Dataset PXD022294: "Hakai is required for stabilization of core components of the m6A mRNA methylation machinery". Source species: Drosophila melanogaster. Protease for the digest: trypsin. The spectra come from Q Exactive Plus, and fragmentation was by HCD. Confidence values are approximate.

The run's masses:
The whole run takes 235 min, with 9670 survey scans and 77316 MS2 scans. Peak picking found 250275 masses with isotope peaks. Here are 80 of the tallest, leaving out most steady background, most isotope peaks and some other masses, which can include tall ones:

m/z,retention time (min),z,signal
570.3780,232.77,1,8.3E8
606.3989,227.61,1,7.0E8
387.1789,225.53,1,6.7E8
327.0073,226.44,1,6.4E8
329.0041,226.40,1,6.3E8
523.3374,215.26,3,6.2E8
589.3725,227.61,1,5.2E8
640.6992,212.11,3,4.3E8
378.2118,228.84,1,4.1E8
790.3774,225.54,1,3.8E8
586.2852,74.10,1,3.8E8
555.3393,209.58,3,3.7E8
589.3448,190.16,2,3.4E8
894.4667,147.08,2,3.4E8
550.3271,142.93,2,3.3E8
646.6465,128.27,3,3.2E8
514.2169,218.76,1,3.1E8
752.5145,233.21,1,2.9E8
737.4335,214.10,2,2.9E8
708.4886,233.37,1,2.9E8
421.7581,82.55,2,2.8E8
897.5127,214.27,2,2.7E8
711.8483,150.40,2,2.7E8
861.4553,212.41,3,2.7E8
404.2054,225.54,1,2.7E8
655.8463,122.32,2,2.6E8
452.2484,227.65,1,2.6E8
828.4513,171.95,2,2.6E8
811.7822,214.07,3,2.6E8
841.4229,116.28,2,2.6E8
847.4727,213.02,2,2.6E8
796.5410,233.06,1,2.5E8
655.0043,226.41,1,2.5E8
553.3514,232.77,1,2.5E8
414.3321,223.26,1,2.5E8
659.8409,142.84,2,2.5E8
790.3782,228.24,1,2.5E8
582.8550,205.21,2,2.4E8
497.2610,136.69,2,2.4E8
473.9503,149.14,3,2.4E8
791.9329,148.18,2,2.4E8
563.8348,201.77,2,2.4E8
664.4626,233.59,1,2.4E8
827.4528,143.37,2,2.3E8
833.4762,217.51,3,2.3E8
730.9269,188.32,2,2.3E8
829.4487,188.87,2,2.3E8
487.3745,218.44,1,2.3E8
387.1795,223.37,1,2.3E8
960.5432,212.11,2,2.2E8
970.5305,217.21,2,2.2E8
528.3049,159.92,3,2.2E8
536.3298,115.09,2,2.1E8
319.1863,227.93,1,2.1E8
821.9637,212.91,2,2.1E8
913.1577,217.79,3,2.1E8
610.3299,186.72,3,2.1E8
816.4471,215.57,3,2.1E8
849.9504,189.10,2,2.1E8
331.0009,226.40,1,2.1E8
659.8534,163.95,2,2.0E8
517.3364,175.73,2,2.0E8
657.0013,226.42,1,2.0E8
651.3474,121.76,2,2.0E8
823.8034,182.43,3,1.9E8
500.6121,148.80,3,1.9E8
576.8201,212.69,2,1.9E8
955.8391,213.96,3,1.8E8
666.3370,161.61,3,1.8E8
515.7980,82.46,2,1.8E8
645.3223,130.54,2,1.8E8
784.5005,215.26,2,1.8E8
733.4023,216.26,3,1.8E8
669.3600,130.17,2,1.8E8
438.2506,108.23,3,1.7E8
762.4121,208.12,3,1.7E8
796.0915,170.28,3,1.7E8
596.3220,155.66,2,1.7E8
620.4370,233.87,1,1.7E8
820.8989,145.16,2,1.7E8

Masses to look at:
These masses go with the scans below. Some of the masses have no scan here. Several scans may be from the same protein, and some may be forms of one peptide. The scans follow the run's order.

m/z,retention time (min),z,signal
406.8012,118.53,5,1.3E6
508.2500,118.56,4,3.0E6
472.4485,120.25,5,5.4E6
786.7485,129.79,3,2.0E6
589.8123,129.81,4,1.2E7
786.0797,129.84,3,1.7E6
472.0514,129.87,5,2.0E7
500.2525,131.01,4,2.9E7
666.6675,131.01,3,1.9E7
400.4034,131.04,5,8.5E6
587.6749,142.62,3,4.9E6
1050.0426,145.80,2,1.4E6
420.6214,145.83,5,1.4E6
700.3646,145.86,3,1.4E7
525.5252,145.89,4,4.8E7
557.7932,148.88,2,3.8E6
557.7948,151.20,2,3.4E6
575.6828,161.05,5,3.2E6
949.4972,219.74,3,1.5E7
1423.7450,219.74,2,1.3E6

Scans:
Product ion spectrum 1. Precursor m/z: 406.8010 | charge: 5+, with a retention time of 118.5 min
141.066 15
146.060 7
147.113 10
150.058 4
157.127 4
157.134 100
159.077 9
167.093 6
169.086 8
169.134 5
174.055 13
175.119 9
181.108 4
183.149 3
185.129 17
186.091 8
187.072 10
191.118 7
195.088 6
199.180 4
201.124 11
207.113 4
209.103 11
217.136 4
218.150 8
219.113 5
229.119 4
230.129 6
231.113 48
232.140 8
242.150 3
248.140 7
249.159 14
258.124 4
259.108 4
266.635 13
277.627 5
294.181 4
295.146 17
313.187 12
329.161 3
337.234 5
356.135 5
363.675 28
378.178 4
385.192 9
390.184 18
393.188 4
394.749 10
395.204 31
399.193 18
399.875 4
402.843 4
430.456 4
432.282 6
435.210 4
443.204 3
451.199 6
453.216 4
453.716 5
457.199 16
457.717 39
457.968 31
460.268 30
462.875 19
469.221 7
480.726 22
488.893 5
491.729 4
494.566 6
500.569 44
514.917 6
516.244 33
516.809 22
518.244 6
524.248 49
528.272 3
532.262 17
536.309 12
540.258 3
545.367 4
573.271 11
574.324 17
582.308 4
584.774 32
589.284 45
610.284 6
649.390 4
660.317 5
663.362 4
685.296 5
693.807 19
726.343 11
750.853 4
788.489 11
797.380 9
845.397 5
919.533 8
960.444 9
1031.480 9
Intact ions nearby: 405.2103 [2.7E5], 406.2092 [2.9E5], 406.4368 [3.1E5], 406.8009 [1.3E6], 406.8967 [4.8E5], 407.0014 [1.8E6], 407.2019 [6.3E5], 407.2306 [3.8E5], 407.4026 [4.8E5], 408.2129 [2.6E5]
Best hit: AIQFALW(+31.99)HAYAHGHYGR
P(correct): 90%
From: Tripeptidyl-peptidase 2 (TppII, Q9V6K1)
What each peak is: {"y1": 175.119, "y2": 232.140, "y3": 395.204, "y4": 532.262, "y4^2": 266.635, "y5": 589.284, "y5^2": 295.146, "y6": 726.343, "y6^2": 363.675, "y7": 797.380, "y7^2": 399.193, "y8": 960.444, "y8^2": 480.726, "y9": 1031.480, "y9^2": 516.244, "y10^2": 584.774, "y10^3": 390.184, "y11^2": 693.807, "y11^3": 462.875, "y12^3": 500.569, "y13^3": 524.248, "y14^3": 573.271, "b2": 185.129, "b3": 313.187, "y3-NH3": 378.178, "y4-NH3^2": 258.124, "y11-NH3^2": 685.296, "a2": 157.134, "internal-HG-CO": 167.093, "internal-HA-CO": 181.108, "internal-FA-CO": 191.118, "internal-HG": 195.088, "internal-HA": 209.103, "internal-FA": 219.113, "internal-IQ": 242.150, "internal-W(+31.99)H": 356.135, "internal-HAYA": 443.204, "internal-LW(+31.99)H": 469.221, "internal-ALW(+31.99)H": 540.258}

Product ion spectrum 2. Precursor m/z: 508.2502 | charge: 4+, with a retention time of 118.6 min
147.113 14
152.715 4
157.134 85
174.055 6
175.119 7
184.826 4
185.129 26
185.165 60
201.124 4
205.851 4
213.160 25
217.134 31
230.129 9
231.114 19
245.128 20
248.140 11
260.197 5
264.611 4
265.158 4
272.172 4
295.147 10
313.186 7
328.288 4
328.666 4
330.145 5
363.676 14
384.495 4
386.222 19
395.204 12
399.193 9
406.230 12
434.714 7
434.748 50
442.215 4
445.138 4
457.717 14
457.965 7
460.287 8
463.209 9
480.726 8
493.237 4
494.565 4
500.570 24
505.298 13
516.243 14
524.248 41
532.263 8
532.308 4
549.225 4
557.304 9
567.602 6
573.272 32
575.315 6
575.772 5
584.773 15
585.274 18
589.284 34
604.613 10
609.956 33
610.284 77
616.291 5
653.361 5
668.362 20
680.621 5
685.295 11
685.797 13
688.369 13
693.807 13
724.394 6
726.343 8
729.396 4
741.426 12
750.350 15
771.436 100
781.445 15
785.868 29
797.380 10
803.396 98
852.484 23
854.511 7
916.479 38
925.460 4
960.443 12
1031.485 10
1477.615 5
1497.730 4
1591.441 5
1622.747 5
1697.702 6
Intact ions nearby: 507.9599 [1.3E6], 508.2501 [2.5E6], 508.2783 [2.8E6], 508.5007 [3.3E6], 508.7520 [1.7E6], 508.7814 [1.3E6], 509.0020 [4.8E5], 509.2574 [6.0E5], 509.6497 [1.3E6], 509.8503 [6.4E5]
The same neutral mass as scan 1, at another charge and at about the same time. The peaks in common include that scan's y8^2, y9, y9^2, y10^2, y11^2, y12^3, y13^3 and y14^3.
Best hit: AIQFALW(+31.99)HAYAHGHYGR
P(correct): 90%
From: Tripeptidyl-peptidase 2 (TppII, Q9V6K1)
What each peak is: {"y1": 175.119, "y3": 395.204, "y4": 532.263, "y5": 589.284, "y5^2": 295.147, "y6": 726.343, "y6^2": 363.676, "y7": 797.380, "y7^2": 399.193, "y8": 960.443, "y8^2": 480.726, "y9": 1031.485, "y9^2": 516.243, "y10^2": 584.773, "y11^2": 693.807, "y12^2": 750.350, "y12^3": 500.570, "y13^2": 785.868, "y13^3": 524.248, "y14^3": 573.272, "b2": 185.129, "b3": 313.186, "y11-NH3^2": 685.295, "a2": 157.134, "y10^2 iso1": 585.274, "y11-NH3^2 iso1": 685.797}

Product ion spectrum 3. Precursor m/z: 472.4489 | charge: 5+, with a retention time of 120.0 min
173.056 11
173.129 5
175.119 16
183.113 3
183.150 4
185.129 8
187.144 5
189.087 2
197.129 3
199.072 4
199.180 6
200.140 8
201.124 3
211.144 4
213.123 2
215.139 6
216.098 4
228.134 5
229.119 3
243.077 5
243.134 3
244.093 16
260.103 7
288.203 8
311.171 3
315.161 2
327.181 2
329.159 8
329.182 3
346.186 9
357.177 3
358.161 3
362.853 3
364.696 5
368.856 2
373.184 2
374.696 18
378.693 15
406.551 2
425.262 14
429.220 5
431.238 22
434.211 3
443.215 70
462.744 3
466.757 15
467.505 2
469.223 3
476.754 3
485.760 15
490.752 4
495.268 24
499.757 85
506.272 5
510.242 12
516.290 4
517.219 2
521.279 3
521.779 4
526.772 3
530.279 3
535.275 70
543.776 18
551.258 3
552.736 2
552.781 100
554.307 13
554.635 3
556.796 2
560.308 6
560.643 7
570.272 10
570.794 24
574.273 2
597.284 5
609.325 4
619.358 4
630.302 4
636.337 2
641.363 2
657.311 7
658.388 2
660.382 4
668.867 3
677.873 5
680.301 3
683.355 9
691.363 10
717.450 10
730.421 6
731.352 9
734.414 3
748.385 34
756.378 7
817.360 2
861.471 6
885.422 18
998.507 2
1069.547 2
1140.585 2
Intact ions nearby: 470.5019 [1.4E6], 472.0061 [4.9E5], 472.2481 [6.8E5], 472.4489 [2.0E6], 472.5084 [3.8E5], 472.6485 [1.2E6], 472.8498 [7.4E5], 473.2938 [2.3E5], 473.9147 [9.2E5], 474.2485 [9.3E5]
Best hit: TRDHFVELAAIN(+0.98)GALGHEHIR as its M+1 isotope
P(correct): 90%
From: Tripeptidyl-peptidase 2 (TppII, Q9V6K1)
What each peak is: {"y1": 175.119, "y2": 288.203, "y3": 425.262, "y4": 554.307, "y5": 691.363, "y5^2": 346.186, "y6": 748.385, "y6^2": 374.696, "y7": 861.471, "y7^2": 431.238, "y8^2": 466.757, "y9^2": 495.268, "y10^2": 552.781, "y10^3": 368.856, "y11^2": 609.325, "y11^3": 406.551, "b3": 373.184, "b4": 510.242, "b5": 657.311, "b5^2": 329.159, "b6": 756.378, "b6^2": 378.693, "b7": 885.422, "b7^2": 443.215, "b8": 998.507, "b8^2": 499.757, "b9": 1069.547, "b9^2": 535.275, "b10": 1140.585, "b10^2": 570.794, "y6-NH3": 731.352, "y10-H2O^2": 543.776, "b7-H2O^2": 434.211, "b8-H2O^2": 490.752, "internal-N(+0.98)G": 173.056, "internal-LA": 185.129, "internal-VE-CO": 201.124, "internal-EL-CO": 215.139, "internal-VE": 229.119, "internal-EL": 243.134, "internal-N(+0.98)GA": 244.093, "internal-AIN(+0.98)G": 357.177}

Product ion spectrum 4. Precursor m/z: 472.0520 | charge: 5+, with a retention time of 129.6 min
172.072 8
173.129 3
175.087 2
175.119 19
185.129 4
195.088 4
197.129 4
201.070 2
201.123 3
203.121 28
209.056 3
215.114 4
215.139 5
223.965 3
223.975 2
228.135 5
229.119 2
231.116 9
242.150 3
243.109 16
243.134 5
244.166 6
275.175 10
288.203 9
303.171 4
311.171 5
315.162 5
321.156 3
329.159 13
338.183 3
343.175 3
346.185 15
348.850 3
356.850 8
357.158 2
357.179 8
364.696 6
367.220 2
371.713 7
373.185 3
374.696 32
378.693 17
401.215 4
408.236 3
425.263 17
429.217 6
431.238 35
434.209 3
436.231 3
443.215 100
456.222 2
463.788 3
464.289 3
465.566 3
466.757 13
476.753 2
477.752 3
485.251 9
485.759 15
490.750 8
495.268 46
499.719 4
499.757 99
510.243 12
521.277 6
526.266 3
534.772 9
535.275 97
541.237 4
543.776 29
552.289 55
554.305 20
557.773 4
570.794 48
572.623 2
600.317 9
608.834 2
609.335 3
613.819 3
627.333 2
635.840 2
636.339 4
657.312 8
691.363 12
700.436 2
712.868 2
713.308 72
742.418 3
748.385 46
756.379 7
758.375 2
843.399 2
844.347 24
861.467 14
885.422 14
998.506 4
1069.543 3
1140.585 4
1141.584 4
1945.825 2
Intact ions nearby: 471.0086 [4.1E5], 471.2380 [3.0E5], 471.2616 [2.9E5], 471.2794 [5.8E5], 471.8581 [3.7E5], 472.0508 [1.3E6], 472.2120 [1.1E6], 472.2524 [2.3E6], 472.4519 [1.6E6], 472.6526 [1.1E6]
Best hit: TRDHFVELAAINGALGHEHIR
P(correct): 99%
From: Tripeptidyl-peptidase 2 (TppII, Q9V6K1)
What each peak is: {"y1": 175.119, "y2": 288.203, "y3": 425.263, "y4": 554.305, "y5": 691.363, "y5^2": 346.185, "y6": 748.385, "y6^2": 374.696, "y7": 861.467, "y7^2": 431.238, "y8^2": 466.757, "y9^2": 495.268, "y10^2": 552.289, "y11^2": 608.834, "b3": 373.185, "b4": 510.243, "b5": 657.312, "b5^2": 329.159, "b6": 756.379, "b6^2": 378.693, "b7": 885.422, "b7^2": 443.215, "b8": 998.506, "b8^2": 499.757, "b9": 1069.543, "b9^2": 535.275, "b10": 1140.585, "b10^2": 570.794, "b11^2": 627.333, "b13^2": 712.868, "y3-NH3": 408.236, "y10-NH3^2": 543.776, "y11-NH3^2": 600.317, "y12-NH3^2": 635.840, "b7-H2O^2": 434.209, "b8-H2O^2": 490.750, "b9-H2O^2": 526.266, "internal-NG": 172.072, "internal-LA": 185.129, "internal-GH": 195.088, "internal-VE-CO": 201.123, "internal-EL-CO": 215.139, "internal-IN": 228.135, "internal-VE": 229.119, "internal-GAL": 242.150, "internal-NGA": 243.109, "internal-EL": 243.134, "y11^2 iso1": 609.335, "b10 iso1": 1141.584}

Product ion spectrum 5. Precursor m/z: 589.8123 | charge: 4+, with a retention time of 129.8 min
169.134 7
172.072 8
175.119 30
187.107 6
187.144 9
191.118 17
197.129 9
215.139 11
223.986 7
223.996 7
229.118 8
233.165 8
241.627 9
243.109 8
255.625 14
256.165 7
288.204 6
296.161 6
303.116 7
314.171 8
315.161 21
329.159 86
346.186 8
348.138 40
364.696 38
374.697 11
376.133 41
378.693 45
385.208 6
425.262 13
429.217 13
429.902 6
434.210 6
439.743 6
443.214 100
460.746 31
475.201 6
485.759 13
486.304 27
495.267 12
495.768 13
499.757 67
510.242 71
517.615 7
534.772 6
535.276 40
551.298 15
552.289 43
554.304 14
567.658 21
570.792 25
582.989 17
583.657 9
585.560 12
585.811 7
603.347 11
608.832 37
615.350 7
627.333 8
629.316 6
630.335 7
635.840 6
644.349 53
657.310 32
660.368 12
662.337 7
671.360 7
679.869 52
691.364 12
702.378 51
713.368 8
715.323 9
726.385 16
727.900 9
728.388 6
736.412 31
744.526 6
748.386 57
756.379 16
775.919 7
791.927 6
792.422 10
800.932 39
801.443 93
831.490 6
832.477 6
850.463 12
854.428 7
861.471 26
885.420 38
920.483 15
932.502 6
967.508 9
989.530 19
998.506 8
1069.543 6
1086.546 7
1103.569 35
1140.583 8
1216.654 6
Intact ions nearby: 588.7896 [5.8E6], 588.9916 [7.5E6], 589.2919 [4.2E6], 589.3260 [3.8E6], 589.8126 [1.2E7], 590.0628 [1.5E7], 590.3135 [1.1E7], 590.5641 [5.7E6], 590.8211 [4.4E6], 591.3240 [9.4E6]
The same neutral mass as scan 4, at another charge and at about the same time. Recurring here: that scan's y5, y5^2, y6, y6^2, y7, y9^2, y10^2 and y11^2.
Best hit: TRDHFVELAAINGALGHEHIR
P(correct): 99%
From: Tripeptidyl-peptidase 2 (TppII, Q9V6K1)
What each peak is: {"y1": 175.119, "y2": 288.204, "y3": 425.262, "y4": 554.304, "y5": 691.364, "y5^2": 346.186, "y6": 748.386, "y6^2": 374.697, "y7": 861.471, "y8": 932.502, "y9": 989.530, "y9^2": 495.267, "y10": 1103.569, "y10^2": 552.289, "y11": 1216.654, "y11^2": 608.832, "y12^2": 644.349, "y12^3": 429.902, "y13^2": 679.869, "y14^2": 736.412, "y15^2": 800.932, "y16^2": 850.463, "b4": 510.242, "b4^2": 255.625, "b5": 657.310, "b5^2": 329.159, "b6": 756.379, "b6^2": 378.693, "b7": 885.420, "b7^2": 443.214, "b8": 998.506, "b8^2": 499.757, "b9": 1069.543, "b9^2": 535.276, "b10": 1140.583, "b10^2": 570.792, "b11^2": 627.333, "y10-NH3": 1086.546, "y12-NH3^2": 635.840, "y13-NH3^2": 671.360, "y14-NH3^2": 727.900, "y15-H2O^2": 791.927, "y15-NH3^2": 792.422, "b7-H2O^2": 434.210, "a5": 629.316, "a6": 728.388, "p-NH3^4": 585.560, "internal-NG": 172.072, "internal-VE": 229.118, "internal-NGA": 243.109, "internal-LAA": 256.165, "internal-ELA-H2O": 296.161, "internal-ELA": 314.171, "internal-ELAA": 385.208, "y9^2 iso1": 495.768, "p-NH3^4 iso1": 585.811}

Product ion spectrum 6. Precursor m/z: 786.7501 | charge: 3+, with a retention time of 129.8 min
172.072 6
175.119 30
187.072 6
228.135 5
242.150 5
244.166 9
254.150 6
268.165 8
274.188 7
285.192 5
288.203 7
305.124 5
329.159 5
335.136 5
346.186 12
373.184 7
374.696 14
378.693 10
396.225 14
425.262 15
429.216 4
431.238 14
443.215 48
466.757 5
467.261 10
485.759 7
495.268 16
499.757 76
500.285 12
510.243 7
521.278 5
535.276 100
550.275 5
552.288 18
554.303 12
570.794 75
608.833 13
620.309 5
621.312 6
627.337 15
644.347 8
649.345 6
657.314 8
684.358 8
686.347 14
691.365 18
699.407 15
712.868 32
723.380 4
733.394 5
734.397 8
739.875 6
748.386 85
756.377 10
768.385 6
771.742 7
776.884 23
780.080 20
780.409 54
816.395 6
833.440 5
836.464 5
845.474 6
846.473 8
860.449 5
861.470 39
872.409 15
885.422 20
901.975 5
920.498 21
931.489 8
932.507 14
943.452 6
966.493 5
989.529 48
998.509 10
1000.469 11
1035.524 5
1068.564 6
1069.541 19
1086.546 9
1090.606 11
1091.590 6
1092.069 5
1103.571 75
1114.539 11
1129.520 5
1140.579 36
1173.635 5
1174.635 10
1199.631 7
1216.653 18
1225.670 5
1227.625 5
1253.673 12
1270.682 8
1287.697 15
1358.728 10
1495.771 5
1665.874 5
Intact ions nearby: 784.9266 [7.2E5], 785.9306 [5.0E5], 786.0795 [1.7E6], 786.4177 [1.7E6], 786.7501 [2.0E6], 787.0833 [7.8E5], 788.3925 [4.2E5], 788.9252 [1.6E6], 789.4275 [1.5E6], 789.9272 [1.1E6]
Best hit: TRDHFVELAAINGALGHEHIR as its M+2 isotope
P(correct): 99%
From: Tripeptidyl-peptidase 2 (TppII, Q9V6K1)
What each peak is: {"y1": 175.119, "y2": 288.203, "y3": 425.262, "y4": 554.303, "y5": 691.365, "y5^2": 346.186, "y6": 748.386, "y6^2": 374.696, "y7": 861.470, "y7^2": 431.238, "y8": 932.507, "y8^2": 466.757, "y9": 989.529, "y9^2": 495.268, "y10": 1103.571, "y10^2": 552.288, "y11": 1216.653, "y11^2": 608.833, "y12": 1287.697, "y12^2": 644.347, "y13": 1358.728, "b3": 373.184, "b4": 510.243, "b5": 657.314, "b5^2": 329.159, "b6": 756.377, "b6^2": 378.693, "b7": 885.422, "b7^2": 443.215, "b8": 998.509, "b8^2": 499.757, "b9": 1069.541, "b9^2": 535.276, "b10": 1140.579, "b10^2": 570.794, "b11": 1253.673, "b11^2": 627.337, "b12^2": 684.358, "b13^2": 712.868, "b14": 1495.771, "b16": 1665.874, "b16^2": 833.440, "b17^2": 901.975, "b18^2": 966.493, "y10-NH3": 1086.546, "y11-NH3": 1199.631, "b14-NH3^2": 739.875, "a11": 1225.670, "p-H2O^3": 780.080, "p-NH3^3": 780.409, "internal-NG": 172.072, "internal-IN": 228.135, "internal-GAL": 242.150, "y8^2 iso1": 467.261}

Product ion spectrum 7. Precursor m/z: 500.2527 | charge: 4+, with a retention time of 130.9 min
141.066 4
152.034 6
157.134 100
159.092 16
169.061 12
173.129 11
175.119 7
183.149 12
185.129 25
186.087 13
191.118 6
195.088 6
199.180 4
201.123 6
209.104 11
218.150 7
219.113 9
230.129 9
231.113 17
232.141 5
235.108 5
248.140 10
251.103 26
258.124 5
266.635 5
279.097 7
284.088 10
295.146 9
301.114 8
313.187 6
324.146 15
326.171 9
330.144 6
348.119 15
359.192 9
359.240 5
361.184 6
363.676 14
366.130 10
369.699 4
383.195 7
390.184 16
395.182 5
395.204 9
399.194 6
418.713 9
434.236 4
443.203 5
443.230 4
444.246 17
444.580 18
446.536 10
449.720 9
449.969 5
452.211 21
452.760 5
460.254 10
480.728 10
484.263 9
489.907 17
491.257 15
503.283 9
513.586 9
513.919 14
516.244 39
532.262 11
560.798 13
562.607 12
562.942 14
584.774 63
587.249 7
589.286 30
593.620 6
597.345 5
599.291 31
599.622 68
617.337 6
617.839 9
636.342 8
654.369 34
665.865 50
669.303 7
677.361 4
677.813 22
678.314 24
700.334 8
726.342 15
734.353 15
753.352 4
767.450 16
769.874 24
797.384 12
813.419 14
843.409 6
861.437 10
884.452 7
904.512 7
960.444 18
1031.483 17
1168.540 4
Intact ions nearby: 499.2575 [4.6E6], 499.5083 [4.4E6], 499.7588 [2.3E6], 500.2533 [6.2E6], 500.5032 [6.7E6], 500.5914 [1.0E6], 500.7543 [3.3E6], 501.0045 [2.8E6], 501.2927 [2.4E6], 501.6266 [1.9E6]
Relative to scan 1, this peptide measures about 31.99 Da lighter. Recurring here: scan 1's y7, y7^2, y8, y8^2, y9, y9^2, y10^2 and y10^3. Shifted by that mass, divided by the ion's charge: scan 1's y11^2 to 677.813, y11^3 to 452.211, y12^3 to 489.907, y13^3 to 513.586, y14^3 to 562.607.
Best hit: AIQFALWHAYAHGHYGR
P(correct): 99%
From: Tripeptidyl-peptidase 2 (TppII, Q9V6K1)
What each peak is: {"y1": 175.119, "y2": 232.141, "y3": 395.204, "y4": 532.262, "y4^2": 266.635, "y5": 589.286, "y5^2": 295.146, "y6": 726.342, "y6^2": 363.676, "y7": 797.384, "y7^2": 399.194, "y8": 960.444, "y8^2": 480.728, "y9": 1031.483, "y9^2": 516.244, "y10": 1168.540, "y10^2": 584.774, "y10^3": 390.184, "y11^2": 677.813, "y11^3": 452.211, "y12^2": 734.353, "y12^3": 489.907, "y13^2": 769.874, "y13^3": 513.586, "y14^2": 843.409, "y14^3": 562.607, "b2": 185.129, "b3": 313.187, "b4": 460.254, "b8^2": 484.263, "y4-NH3^2": 258.124, "y11-NH3^2": 669.303, "b4-NH3": 443.230, "a2": 157.134, "internal-FA-CO": 191.118, "internal-HG": 195.088, "internal-HA": 209.104, "internal-FA": 219.113, "internal-AY": 235.108, "internal-WH": 324.146, "internal-WHA": 395.182, "internal-HAYA": 443.203, "imm(W)": 159.092, "y13^3 iso1": 513.919, "y14^3 iso1": 562.942, "y11^2 iso1": 678.314}
Likely co-fragmented peptide: KVEFLEDFGSTAR, 3+, precursor 500.26. Ions: y4 434.236, y5 491.257, y7 753.352, b7 861.437

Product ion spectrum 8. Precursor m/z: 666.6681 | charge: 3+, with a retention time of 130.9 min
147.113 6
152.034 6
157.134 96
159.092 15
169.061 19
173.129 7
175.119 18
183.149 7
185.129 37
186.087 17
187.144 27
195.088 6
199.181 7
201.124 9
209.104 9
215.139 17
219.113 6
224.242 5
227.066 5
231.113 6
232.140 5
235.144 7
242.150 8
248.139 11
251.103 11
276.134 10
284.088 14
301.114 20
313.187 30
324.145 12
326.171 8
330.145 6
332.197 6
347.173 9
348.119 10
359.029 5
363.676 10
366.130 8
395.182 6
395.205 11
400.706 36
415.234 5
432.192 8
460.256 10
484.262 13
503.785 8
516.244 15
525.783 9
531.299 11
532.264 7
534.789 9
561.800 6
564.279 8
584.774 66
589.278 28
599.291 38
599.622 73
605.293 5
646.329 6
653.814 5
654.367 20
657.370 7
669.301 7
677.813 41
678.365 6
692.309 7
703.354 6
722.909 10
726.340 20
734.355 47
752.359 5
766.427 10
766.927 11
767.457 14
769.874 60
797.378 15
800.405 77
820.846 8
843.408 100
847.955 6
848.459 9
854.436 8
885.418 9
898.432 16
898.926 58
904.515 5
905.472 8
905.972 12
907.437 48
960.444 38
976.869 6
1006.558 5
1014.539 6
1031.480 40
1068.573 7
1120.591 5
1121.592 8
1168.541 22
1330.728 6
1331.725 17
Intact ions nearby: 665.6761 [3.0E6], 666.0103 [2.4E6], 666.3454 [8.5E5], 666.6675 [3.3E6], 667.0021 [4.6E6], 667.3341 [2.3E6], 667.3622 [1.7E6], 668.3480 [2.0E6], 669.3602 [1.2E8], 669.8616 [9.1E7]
The same neutral mass as scan 7, in a different charge state and at about the same time. Recurring here: that scan's y9, y9^2, y10, y10^2, y11^2, y12^2, y13^2 and y14^2.
Best hit: AIQFALWHAYAHGHYGR
P(correct): 99%
From: Tripeptidyl-peptidase 2 (TppII, Q9V6K1)
What each peak is: {"y1": 175.119, "y2": 232.140, "y3": 395.205, "y4": 532.264, "y5": 589.278, "y6": 726.340, "y6^2": 363.676, "y7": 797.378, "y8": 960.444, "y9": 1031.480, "y9^2": 516.244, "y10": 1168.541, "y10^2": 584.774, "y11^2": 677.813, "y12^2": 734.355, "y13^2": 769.874, "y14^2": 843.408, "y15^2": 907.437, "y15^3": 605.293, "b2": 185.129, "b3": 313.187, "b4": 460.256, "b8^2": 484.262, "y11-NH3^2": 669.301, "y15-NH3^2": 898.926, "a2": 157.134, "internal-HG": 195.088, "internal-HA": 209.104, "internal-FA": 219.113, "internal-IQ": 242.150, "internal-QF-CO": 248.139, "internal-QF": 276.134, "internal-WH": 324.145, "internal-FAL": 332.197, "internal-QFA": 347.173, "internal-WHA": 395.182, "imm(W)": 159.092}

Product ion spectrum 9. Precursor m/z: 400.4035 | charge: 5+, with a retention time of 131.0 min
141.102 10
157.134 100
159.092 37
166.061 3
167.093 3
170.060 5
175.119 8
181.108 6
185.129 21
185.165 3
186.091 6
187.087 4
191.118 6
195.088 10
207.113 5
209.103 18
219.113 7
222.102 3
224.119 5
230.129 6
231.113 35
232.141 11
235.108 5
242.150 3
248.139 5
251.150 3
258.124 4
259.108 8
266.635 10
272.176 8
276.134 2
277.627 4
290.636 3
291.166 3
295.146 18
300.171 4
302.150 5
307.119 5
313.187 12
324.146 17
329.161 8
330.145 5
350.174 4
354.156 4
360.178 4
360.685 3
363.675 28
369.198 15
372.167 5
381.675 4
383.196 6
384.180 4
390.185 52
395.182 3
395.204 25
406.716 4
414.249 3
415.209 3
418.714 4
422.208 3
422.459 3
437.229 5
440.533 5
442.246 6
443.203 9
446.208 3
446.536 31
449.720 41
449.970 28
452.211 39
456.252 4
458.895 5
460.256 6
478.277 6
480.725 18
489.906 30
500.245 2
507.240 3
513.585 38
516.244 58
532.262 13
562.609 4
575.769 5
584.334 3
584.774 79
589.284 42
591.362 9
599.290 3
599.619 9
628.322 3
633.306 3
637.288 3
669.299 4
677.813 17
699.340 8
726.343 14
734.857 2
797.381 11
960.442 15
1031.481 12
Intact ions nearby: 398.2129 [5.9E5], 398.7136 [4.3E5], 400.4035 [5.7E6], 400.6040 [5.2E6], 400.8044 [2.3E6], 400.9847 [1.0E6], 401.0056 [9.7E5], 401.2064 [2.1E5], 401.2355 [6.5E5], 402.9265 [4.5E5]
The same neutral mass as scan 7, at another charge and at about the same time. Recurring here: that scan's y9^2, y10^2, y10^3, y11^2, y11^3, y12^3, y13^3 and y14^3.
Best hit: AIQFALWHAYAHGHYGR
P(correct): 99%
From: Tripeptidyl-peptidase 2 (TppII, Q9V6K1)
What each peak is: {"y1": 175.119, "y2": 232.141, "y3": 395.204, "y4": 532.262, "y4^2": 266.635, "y5": 589.284, "y5^2": 295.146, "y6": 726.343, "y6^2": 363.675, "y7": 797.381, "y8": 960.442, "y8^2": 480.725, "y9": 1031.481, "y9^2": 516.244, "y10^2": 584.774, "y10^3": 390.185, "y11^2": 677.813, "y11^3": 452.211, "y12^3": 489.906, "y13^3": 513.585, "y14^3": 562.609, "b2": 185.129, "b3": 313.187, "b4": 460.256, "y4-NH3^2": 258.124, "y11-NH3^2": 669.299, "b4-H2O": 442.246, "b11-NH3^2": 628.322, "a2": 157.134, "internal-HG-CO": 167.093, "internal-HA-CO": 181.108, "internal-FA-CO": 191.118, "internal-HG": 195.088, "internal-AY-CO": 207.113, "internal-HA": 209.103, "internal-FA": 219.113, "internal-AY": 235.108, "internal-IQ": 242.150, "internal-QF-CO": 248.139, "internal-LW-CO": 272.176, "internal-QF": 276.134, "internal-LW": 300.171, "internal-WH": 324.146, "internal-HAY": 372.167, "internal-WHA": 395.182, "internal-LWH": 437.229, "internal-HAYA": 443.203, "imm(W)": 159.092}

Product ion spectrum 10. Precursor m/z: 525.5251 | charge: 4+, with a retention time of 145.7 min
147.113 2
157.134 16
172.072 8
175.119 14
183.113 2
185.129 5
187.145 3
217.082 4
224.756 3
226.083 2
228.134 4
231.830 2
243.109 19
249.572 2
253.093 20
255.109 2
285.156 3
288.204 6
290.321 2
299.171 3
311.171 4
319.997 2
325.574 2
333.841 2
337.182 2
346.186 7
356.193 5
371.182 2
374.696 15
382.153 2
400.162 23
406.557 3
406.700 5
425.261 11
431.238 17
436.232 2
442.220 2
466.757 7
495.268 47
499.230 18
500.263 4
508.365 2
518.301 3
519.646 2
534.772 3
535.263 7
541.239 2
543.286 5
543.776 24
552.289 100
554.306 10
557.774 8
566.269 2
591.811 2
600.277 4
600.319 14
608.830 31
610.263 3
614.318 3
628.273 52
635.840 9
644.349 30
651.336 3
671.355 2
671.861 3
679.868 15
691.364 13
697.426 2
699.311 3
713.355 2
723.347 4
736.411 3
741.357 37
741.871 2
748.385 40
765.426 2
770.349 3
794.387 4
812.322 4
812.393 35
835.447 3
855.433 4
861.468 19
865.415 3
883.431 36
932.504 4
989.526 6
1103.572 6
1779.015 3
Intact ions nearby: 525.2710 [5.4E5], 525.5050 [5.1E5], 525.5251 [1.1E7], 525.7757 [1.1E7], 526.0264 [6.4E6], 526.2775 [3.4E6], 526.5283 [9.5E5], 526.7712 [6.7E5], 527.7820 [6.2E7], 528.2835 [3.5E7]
Relative to scan 5, this peptide measures about 257.15 Da lighter. Recurring here: scan 5's y9, y9^2, y10, y10^2, y11^2, y12^2, y13^2 and y14^2. Moved by the same mass: that scan's b4 to 253.093 (b2 here), b5 to 400.162 (b3 here), b6 to 499.230 (b4 here), b7 to 628.273 (b5 here), b8 to 741.357 (b6 here).
Best hit: DHFVELAAINGALGHEHIR
P(correct): 99%
From: Tripeptidyl-peptidase 2 (TppII, Q9V6K1)
What each peak is: {"y1": 175.119, "y2": 288.204, "y3": 425.261, "y4": 554.306, "y5": 691.364, "y5^2": 346.186, "y6": 748.385, "y6^2": 374.696, "y7": 861.468, "y7^2": 431.238, "y8": 932.504, "y8^2": 466.757, "y9": 989.526, "y9^2": 495.268, "y10": 1103.572, "y10^2": 552.289, "y11^2": 608.830, "y12^2": 644.349, "y13^2": 679.868, "y14^2": 736.411, "b2": 253.093, "b3": 400.162, "b4": 499.230, "b5": 628.273, "b6": 741.357, "b6^2": 371.182, "b7": 812.393, "b7^2": 406.700, "b8": 883.431, "b8^2": 442.220, "y5-H2O^2": 337.182, "y10-H2O^2": 543.286, "y10-NH3^2": 543.776, "y11-NH3^2": 600.319, "y12-NH3^2": 635.840, "y13-NH3^2": 671.355, "b3-H2O": 382.153, "b5-H2O": 610.263, "b6-H2O": 723.347, "b7-H2O": 794.387, "b8-H2O": 865.415, "a5": 600.277, "a8": 855.433, "internal-LA-CO": 157.134, "internal-NG": 172.072, "internal-LA": 185.129, "internal-IN": 228.134, "internal-NGA": 243.109, "internal-ING": 285.156, "internal-AIN": 299.171, "internal-AING": 356.193, "y13-NH3^2 iso1": 671.861}

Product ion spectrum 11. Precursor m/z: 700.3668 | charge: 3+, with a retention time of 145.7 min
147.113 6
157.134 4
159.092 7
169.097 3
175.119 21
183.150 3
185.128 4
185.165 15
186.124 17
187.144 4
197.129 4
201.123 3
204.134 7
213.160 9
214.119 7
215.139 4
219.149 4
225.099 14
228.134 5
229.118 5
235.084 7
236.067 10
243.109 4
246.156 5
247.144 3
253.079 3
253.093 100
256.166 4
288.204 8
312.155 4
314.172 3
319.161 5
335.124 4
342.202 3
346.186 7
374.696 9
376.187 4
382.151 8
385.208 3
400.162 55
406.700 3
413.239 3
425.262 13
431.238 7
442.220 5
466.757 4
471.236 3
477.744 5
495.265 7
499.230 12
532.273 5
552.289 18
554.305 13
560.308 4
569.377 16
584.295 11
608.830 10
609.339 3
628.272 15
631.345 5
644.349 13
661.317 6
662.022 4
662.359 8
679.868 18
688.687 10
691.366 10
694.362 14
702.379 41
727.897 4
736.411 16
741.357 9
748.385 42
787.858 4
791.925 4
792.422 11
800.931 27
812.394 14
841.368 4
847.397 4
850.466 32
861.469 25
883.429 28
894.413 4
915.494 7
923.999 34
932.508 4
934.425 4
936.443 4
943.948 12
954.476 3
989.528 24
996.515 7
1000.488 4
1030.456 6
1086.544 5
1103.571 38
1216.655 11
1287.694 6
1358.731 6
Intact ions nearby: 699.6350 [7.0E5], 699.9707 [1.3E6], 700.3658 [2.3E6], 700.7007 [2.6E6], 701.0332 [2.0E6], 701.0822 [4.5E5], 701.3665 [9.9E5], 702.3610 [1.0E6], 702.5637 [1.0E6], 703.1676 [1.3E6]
The same neutral mass as scan 10, in a different charge state and at about the same time. Recurring here: that scan's y9, y9^2, y10, y10^2, y11^2, y12^2, y13^2 and y14^2.
Best hit: DHFVELAAINGALGHEHIR
P(correct): 99%
From: Tripeptidyl-peptidase 2 (TppII, Q9V6K1)
What each peak is: {"y1": 175.119, "y2": 288.204, "y3": 425.262, "y4": 554.305, "y5": 691.366, "y5^2": 346.186, "y6": 748.385, "y6^2": 374.696, "y7": 861.469, "y7^2": 431.238, "y8": 932.508, "y8^2": 466.757, "y9": 989.528, "y9^2": 495.265, "y10": 1103.571, "y10^2": 552.289, "y11": 1216.655, "y11^2": 608.830, "y12": 1287.694, "y12^2": 644.349, "y13": 1358.731, "y13^2": 679.868, "y14^2": 736.411, "y15^2": 800.931, "y16^2": 850.466, "y17^2": 923.999, "y18^3": 662.022, "b2": 253.093, "b3": 400.162, "b4": 499.230, "b5": 628.272, "b6": 741.357, "b7": 812.394, "b7^2": 406.700, "b8": 883.429, "b8^2": 442.220, "b9": 996.515, "b11^2": 584.295, "y10-NH3": 1086.544, "y14-NH3^2": 727.897, "y15-H2O^2": 791.925, "y15-NH3^2": 792.422, "b2-H2O": 235.084, "b3-H2O": 382.151, "b18-NH3^2": 954.476, "a2": 225.099, "a4": 471.236, "p-H2O^3": 694.362, "internal-LA-CO": 157.134, "internal-LA": 185.128, "internal-VE-CO": 201.123, "internal-FV-CO": 219.149, "internal-IN": 228.134, "internal-VE": 229.118, "internal-NGA": 243.109, "internal-FV": 247.144, "internal-LAA": 256.166, "internal-ELA": 314.172, "internal-VEL": 342.202, "internal-FVE": 376.187, "internal-ELAA": 385.208, "internal-VELA": 413.239, "y18^3 iso1": 662.359}

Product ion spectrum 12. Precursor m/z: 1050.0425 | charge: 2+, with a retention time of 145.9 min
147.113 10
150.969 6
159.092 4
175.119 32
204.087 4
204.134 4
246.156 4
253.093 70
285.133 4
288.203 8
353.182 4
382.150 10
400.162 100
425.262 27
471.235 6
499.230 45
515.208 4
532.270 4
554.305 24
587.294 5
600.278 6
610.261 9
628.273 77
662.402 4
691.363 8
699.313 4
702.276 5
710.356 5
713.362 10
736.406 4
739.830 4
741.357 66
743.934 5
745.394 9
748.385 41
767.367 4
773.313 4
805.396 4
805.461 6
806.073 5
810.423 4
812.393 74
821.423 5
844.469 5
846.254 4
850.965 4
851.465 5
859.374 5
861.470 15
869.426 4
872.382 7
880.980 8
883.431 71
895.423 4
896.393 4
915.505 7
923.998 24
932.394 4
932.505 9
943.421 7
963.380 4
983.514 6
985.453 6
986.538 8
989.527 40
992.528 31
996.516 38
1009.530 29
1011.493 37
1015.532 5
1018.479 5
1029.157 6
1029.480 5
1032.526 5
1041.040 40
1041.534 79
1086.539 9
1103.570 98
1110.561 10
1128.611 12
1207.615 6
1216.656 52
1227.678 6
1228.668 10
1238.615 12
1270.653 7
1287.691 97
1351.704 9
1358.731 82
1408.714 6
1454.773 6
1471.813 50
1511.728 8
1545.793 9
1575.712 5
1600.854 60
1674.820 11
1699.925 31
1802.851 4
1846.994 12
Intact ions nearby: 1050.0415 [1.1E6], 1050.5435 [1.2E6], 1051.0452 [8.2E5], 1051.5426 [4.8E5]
The same neutral mass as scan 10, in a different charge state and at about the same time. The peaks in common include scan 10's y4, y5, y6, y7, y8, y9, y10 and y14^2.
Best hit: DHFVELAAINGALGHEHIR
P(correct): 99%
From: Tripeptidyl-peptidase 2 (TppII, Q9V6K1)
What each peak is: {"y1": 175.119, "y2": 288.203, "y3": 425.262, "y4": 554.305, "y5": 691.363, "y6": 748.385, "y7": 861.470, "y8": 932.505, "y9": 989.527, "y10": 1103.570, "y11": 1216.656, "y12": 1287.691, "y13": 1358.731, "y14": 1471.813, "y14^2": 736.406, "y15": 1600.854, "y16": 1699.925, "y17": 1846.994, "y17^2": 923.998, "y18^2": 992.528, "b2": 253.093, "b3": 400.162, "b4": 499.230, "b5": 628.273, "b6": 741.357, "b7": 812.393, "b8": 883.431, "b9": 996.516, "b10": 1110.561, "b12": 1238.615, "b13": 1351.704, "b14": 1408.714, "b15": 1545.793, "b16": 1674.820, "y10-NH3": 1086.539, "b3-H2O": 382.150, "b5-H2O": 610.261, "a4": 471.235, "a5": 600.278, "a6": 713.362, "p-H2O^2": 1041.040, "p-NH3^2": 1041.534, "internal-HF": 285.133}

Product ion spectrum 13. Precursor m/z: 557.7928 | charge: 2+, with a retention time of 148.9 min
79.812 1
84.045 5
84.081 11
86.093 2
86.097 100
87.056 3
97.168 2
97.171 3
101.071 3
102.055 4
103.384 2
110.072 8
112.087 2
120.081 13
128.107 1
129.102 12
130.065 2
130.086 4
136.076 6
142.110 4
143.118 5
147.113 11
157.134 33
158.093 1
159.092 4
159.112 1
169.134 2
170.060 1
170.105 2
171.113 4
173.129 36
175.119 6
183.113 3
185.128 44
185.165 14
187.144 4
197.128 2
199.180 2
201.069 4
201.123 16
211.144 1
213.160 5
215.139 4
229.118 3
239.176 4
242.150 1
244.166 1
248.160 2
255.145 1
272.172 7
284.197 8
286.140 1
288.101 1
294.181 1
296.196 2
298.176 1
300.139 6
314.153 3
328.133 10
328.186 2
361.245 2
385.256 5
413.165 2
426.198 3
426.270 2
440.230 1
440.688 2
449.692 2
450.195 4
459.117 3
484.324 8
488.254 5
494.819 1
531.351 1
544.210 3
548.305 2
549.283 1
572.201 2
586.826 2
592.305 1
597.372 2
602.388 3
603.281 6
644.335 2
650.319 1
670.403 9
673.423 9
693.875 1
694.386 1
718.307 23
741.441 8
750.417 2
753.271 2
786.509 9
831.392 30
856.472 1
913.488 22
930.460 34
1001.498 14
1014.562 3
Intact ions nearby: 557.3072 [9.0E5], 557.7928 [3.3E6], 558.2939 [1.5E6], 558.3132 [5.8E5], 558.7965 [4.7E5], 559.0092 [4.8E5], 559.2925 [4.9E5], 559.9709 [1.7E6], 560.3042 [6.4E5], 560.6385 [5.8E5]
Best hit: LAVLDDC(+125.05)IK
P(correct): 99%
From: Tripeptidyl-peptidase 2 (TppII, Q9V6K1)
What each peak is: {"y1": 147.113, "y3": 488.254, "y4": 603.281, "y5": 718.307, "y6": 831.392, "y7": 930.460, "y8": 1001.498, "b2": 185.128, "b3": 284.197, "y1-H2O": 129.102, "y1-NH3": 130.086, "a2": 157.134, "p-NH3^2": 549.283, "internal-AV-CO": 143.118, "internal-AV": 171.113, "internal-VL-CO": 185.165, "internal-LD-CO": 201.123, "internal-VL": 213.160, "internal-LD": 229.118, "internal-VLD": 328.186, "internal-DDC(+125.05)": 459.117, "internal-LDDC(+125.05)": 572.201, "imm(K-NH3)": 84.081, "imm(L/I)": 86.097}
Likely co-fragmented peptide: VC(+125.05)LAAGLITK, 2+, precursor 557.32. Ions: y2 248.160, b2 328.133, y3 361.245, y5 531.351, y6 602.388, y7 673.423, y8 786.509, y9 1014.562

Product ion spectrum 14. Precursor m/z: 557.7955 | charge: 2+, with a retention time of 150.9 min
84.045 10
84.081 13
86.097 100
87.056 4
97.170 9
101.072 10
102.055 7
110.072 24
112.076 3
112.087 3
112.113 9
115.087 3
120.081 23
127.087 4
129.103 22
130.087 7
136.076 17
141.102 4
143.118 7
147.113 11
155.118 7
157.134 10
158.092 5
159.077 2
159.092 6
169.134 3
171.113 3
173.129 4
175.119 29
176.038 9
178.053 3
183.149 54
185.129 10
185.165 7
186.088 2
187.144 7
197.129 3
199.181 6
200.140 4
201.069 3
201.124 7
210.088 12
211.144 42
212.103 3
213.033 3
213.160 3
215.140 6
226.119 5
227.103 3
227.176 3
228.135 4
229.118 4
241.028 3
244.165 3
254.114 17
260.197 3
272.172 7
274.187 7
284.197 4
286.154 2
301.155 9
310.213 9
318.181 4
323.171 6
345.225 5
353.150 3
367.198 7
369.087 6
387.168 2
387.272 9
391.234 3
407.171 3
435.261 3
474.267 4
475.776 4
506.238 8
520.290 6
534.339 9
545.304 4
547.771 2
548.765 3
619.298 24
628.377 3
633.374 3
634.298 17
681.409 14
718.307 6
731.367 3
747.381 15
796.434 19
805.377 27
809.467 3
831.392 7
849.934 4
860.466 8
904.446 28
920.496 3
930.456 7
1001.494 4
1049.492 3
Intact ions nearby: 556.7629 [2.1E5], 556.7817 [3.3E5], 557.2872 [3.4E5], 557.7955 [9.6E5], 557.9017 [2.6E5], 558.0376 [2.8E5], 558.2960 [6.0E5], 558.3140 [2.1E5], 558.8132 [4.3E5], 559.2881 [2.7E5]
The same precursor as scan 13, but 2 min later. Shared peaks include scan 13's b2, b3, y1, y5, y6, y7 and y8.
Best hit: LAVLDDC(+125.05)IK
P(correct): 99%
From: Tripeptidyl-peptidase 2 (TppII, Q9V6K1)
What each peak is: {"y1": 147.113, "y2": 260.197, "y5": 718.307, "y6": 831.392, "y7": 930.456, "y8": 1001.494, "b2": 185.129, "b3": 284.197, "y1-H2O": 129.103, "y1-NH3": 130.087, "a2": 157.134, "imm(K-NH3)": 84.081, "imm(L/I)": 86.097}

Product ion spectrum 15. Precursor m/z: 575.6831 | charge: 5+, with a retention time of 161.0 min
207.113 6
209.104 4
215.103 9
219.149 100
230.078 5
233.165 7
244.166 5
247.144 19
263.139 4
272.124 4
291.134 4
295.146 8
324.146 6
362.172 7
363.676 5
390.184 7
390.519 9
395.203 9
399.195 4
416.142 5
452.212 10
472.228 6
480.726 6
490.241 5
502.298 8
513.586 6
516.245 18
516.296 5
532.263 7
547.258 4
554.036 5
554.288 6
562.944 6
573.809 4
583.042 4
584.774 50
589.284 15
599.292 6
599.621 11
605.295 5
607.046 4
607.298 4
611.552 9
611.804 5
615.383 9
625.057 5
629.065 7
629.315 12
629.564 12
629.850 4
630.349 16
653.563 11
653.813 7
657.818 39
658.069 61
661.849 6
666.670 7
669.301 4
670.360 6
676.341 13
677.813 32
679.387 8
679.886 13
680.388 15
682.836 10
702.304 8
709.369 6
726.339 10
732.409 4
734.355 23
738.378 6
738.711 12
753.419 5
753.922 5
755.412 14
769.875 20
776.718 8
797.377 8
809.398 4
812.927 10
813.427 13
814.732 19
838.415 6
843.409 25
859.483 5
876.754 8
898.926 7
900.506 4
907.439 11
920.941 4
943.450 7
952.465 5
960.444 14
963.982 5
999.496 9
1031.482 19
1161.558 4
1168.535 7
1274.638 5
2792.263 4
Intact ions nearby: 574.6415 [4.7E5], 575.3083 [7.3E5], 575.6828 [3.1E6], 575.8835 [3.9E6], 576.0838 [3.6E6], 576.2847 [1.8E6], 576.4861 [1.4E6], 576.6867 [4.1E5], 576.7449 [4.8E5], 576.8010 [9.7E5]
Compared with scan 8, the neutral mass is about 876.40 Da heavier. Recurring here: that scan's y10, y10^2, y11^2, y12^2, y13^2, y14^2, y15^2 and y15^3.
Best hit: FVDANDSKAIQFALWHAYAHGHYGR
P(correct): 99%
From: Tripeptidyl-peptidase 2 (TppII, Q9V6K1)
What each peak is: {"y3": 395.203, "y4": 532.263, "y5": 589.284, "y5^2": 295.146, "y6": 726.339, "y6^2": 363.676, "y7": 797.377, "y7^2": 399.195, "y8": 960.444, "y8^2": 480.726, "y9": 1031.482, "y9^2": 516.245, "y10": 1168.535, "y10^2": 584.774, "y10^3": 390.184, "y11^2": 677.813, "y11^3": 452.212, "y12^2": 734.355, "y13^2": 769.875, "y13^3": 513.586, "y14^2": 843.409, "y15^2": 907.439, "y15^3": 605.295, "y16^2": 963.982, "y17^2": 999.496, "y17^3": 666.670, "y18^3": 709.369, "y19^3": 738.378, "y20^3": 776.718, "y21^3": 814.732, "y22^3": 838.415, "y23^3": 876.754, "b2": 247.144, "b3": 362.172, "y11-NH3^2": 669.301, "y15-NH3^2": 898.926, "a2": 219.149, "internal-HA": 209.104, "internal-VD": 215.103, "internal-ND": 230.078, "internal-WH": 324.146, "internal-DAND": 416.142, "y10^3 iso1": 390.519, "y19^3 iso1": 738.711}

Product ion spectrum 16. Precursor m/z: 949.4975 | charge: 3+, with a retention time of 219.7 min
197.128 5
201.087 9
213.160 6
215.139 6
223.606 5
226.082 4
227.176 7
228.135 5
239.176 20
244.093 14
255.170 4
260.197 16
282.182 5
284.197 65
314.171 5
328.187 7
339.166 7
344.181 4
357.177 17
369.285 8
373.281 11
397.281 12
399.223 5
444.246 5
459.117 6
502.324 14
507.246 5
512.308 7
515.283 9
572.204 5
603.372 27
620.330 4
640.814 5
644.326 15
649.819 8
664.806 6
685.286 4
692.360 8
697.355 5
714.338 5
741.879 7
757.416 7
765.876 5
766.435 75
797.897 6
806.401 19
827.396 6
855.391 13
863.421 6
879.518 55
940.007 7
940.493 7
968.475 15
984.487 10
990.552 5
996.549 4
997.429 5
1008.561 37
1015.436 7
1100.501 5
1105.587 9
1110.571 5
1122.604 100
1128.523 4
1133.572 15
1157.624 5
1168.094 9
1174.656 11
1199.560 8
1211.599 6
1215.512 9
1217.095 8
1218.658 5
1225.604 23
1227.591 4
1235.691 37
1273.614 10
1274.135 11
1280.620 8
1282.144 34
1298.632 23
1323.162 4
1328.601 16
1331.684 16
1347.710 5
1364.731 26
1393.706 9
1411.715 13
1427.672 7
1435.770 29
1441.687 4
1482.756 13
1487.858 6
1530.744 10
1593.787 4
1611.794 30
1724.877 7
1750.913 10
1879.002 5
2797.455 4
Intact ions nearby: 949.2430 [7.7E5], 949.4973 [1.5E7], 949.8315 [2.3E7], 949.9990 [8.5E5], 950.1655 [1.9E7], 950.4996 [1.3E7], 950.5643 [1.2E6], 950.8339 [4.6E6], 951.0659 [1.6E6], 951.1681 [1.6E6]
Against scan 14, this peptide measures about 1731.89 Da heavier. Shared peaks include that scan's b3 and y2. Moved by the same mass: that scan's y1 to 1879.002 (y16 here).
Best hit: LAVLDDC(+125.05)IKDSLAEINELYTEIIK
P(correct): 99%
From: Tripeptidyl-peptidase 2 (TppII, Q9V6K1)
What each peak is: {"y2": 260.197, "y3": 373.281, "y4": 502.324, "y5": 603.372, "y6": 766.435, "y7": 879.518, "y8": 1008.561, "y9": 1122.604, "y10": 1235.691, "y11": 1364.731, "y12": 1435.770, "y15": 1750.913, "y16": 1879.002, "y16^2": 940.007, "y17^2": 996.549, "y18^2": 1110.571, "y19^2": 1168.094, "y20^2": 1225.604, "y21^2": 1282.144, "y22^2": 1331.684, "b3": 284.197, "b4": 397.281, "b5": 512.308, "b7": 855.391, "b8": 968.475, "b10": 1211.599, "b11": 1298.632, "b11^2": 649.819, "b12": 1411.715, "b13": 1482.756, "b13^2": 741.879, "b14": 1611.794, "b14^2": 806.401, "b15": 1724.877, "b17^2": 984.487, "y8-H2O": 990.552, "y9-NH3": 1105.587, "y10-NH3": 1218.658, "y11-NH3": 1347.710, "y20-NH3^2": 1217.095, "y22-NH3^2": 1323.162, "b11-H2O": 1280.620, "b11-H2O^2": 640.814, "b12-H2O": 1393.706, "b12-H2O^2": 697.355, "b14-H2O": 1593.787, "a4": 369.285, "a7": 827.396, "internal-AE": 201.087, "internal-VL": 213.160, "internal-NE-H2O": 226.082, "internal-II": 227.176, "internal-IN": 228.135, "internal-NE": 244.093, "internal-LAE": 314.171, "internal-VLD": 328.187, "internal-EIN-H2O": 339.166, "internal-TEI": 344.181, "internal-EIN": 357.177, "internal-AVLD": 399.223, "internal-IKDS": 444.246, "internal-DDC(+125.05)": 459.117, "internal-ELYT": 507.246, "internal-LDDC(+125.05)": 572.204}

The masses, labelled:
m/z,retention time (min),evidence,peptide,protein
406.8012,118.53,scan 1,AIQFALW(+31.99)HAYAHGHYGR,TppII
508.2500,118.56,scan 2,AIQFALW(+31.99)HAYAHGHYGR,TppII
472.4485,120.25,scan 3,TRDHFVELAAIN(+0.98)GALGHEHIR as its M+1 isotope,TppII
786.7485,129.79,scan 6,TRDHFVELAAINGALGHEHIR as its M+2 isotope,TppII
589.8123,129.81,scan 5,TRDHFVELAAINGALGHEHIR,TppII
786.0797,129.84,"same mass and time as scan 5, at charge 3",TRDHFVELAAINGALGHEHIR,TppII
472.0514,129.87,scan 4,TRDHFVELAAINGALGHEHIR,TppII
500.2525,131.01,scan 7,AIQFALWHAYAHGHYGR,TppII
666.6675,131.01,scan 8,AIQFALWHAYAHGHYGR,TppII
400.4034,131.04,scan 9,AIQFALWHAYAHGHYGR,TppII
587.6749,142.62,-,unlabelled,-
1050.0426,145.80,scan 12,DHFVELAAINGALGHEHIR,TppII
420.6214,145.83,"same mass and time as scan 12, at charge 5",DHFVELAAINGALGHEHIR,TppII
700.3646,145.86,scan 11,DHFVELAAINGALGHEHIR,TppII
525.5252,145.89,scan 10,DHFVELAAINGALGHEHIR,TppII
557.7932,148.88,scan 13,LAVLDDC(+125.05)IK,TppII
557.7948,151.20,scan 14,LAVLDDC(+125.05)IK,TppII
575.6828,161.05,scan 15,FVDANDSKAIQFALWHAYAHGHYGR,TppII
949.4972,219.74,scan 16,LAVLDDC(+125.05)IKDSLAEINELYTEIIK,TppII
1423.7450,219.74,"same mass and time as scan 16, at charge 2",LAVLDDC(+125.05)IKDSLAEINELYTEIIK,TppII

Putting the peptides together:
- Scans 1, 2, 3, 4, 5, 6, 7, 8, 9, 10, 11, 12, 13, 14, 15 and 16: 6 peptides of Tripeptidyl-peptidase 2 (TppII, Q9V6K1). These scans cover residues 1341-1389 and 1403-1423 of its 1441 residues.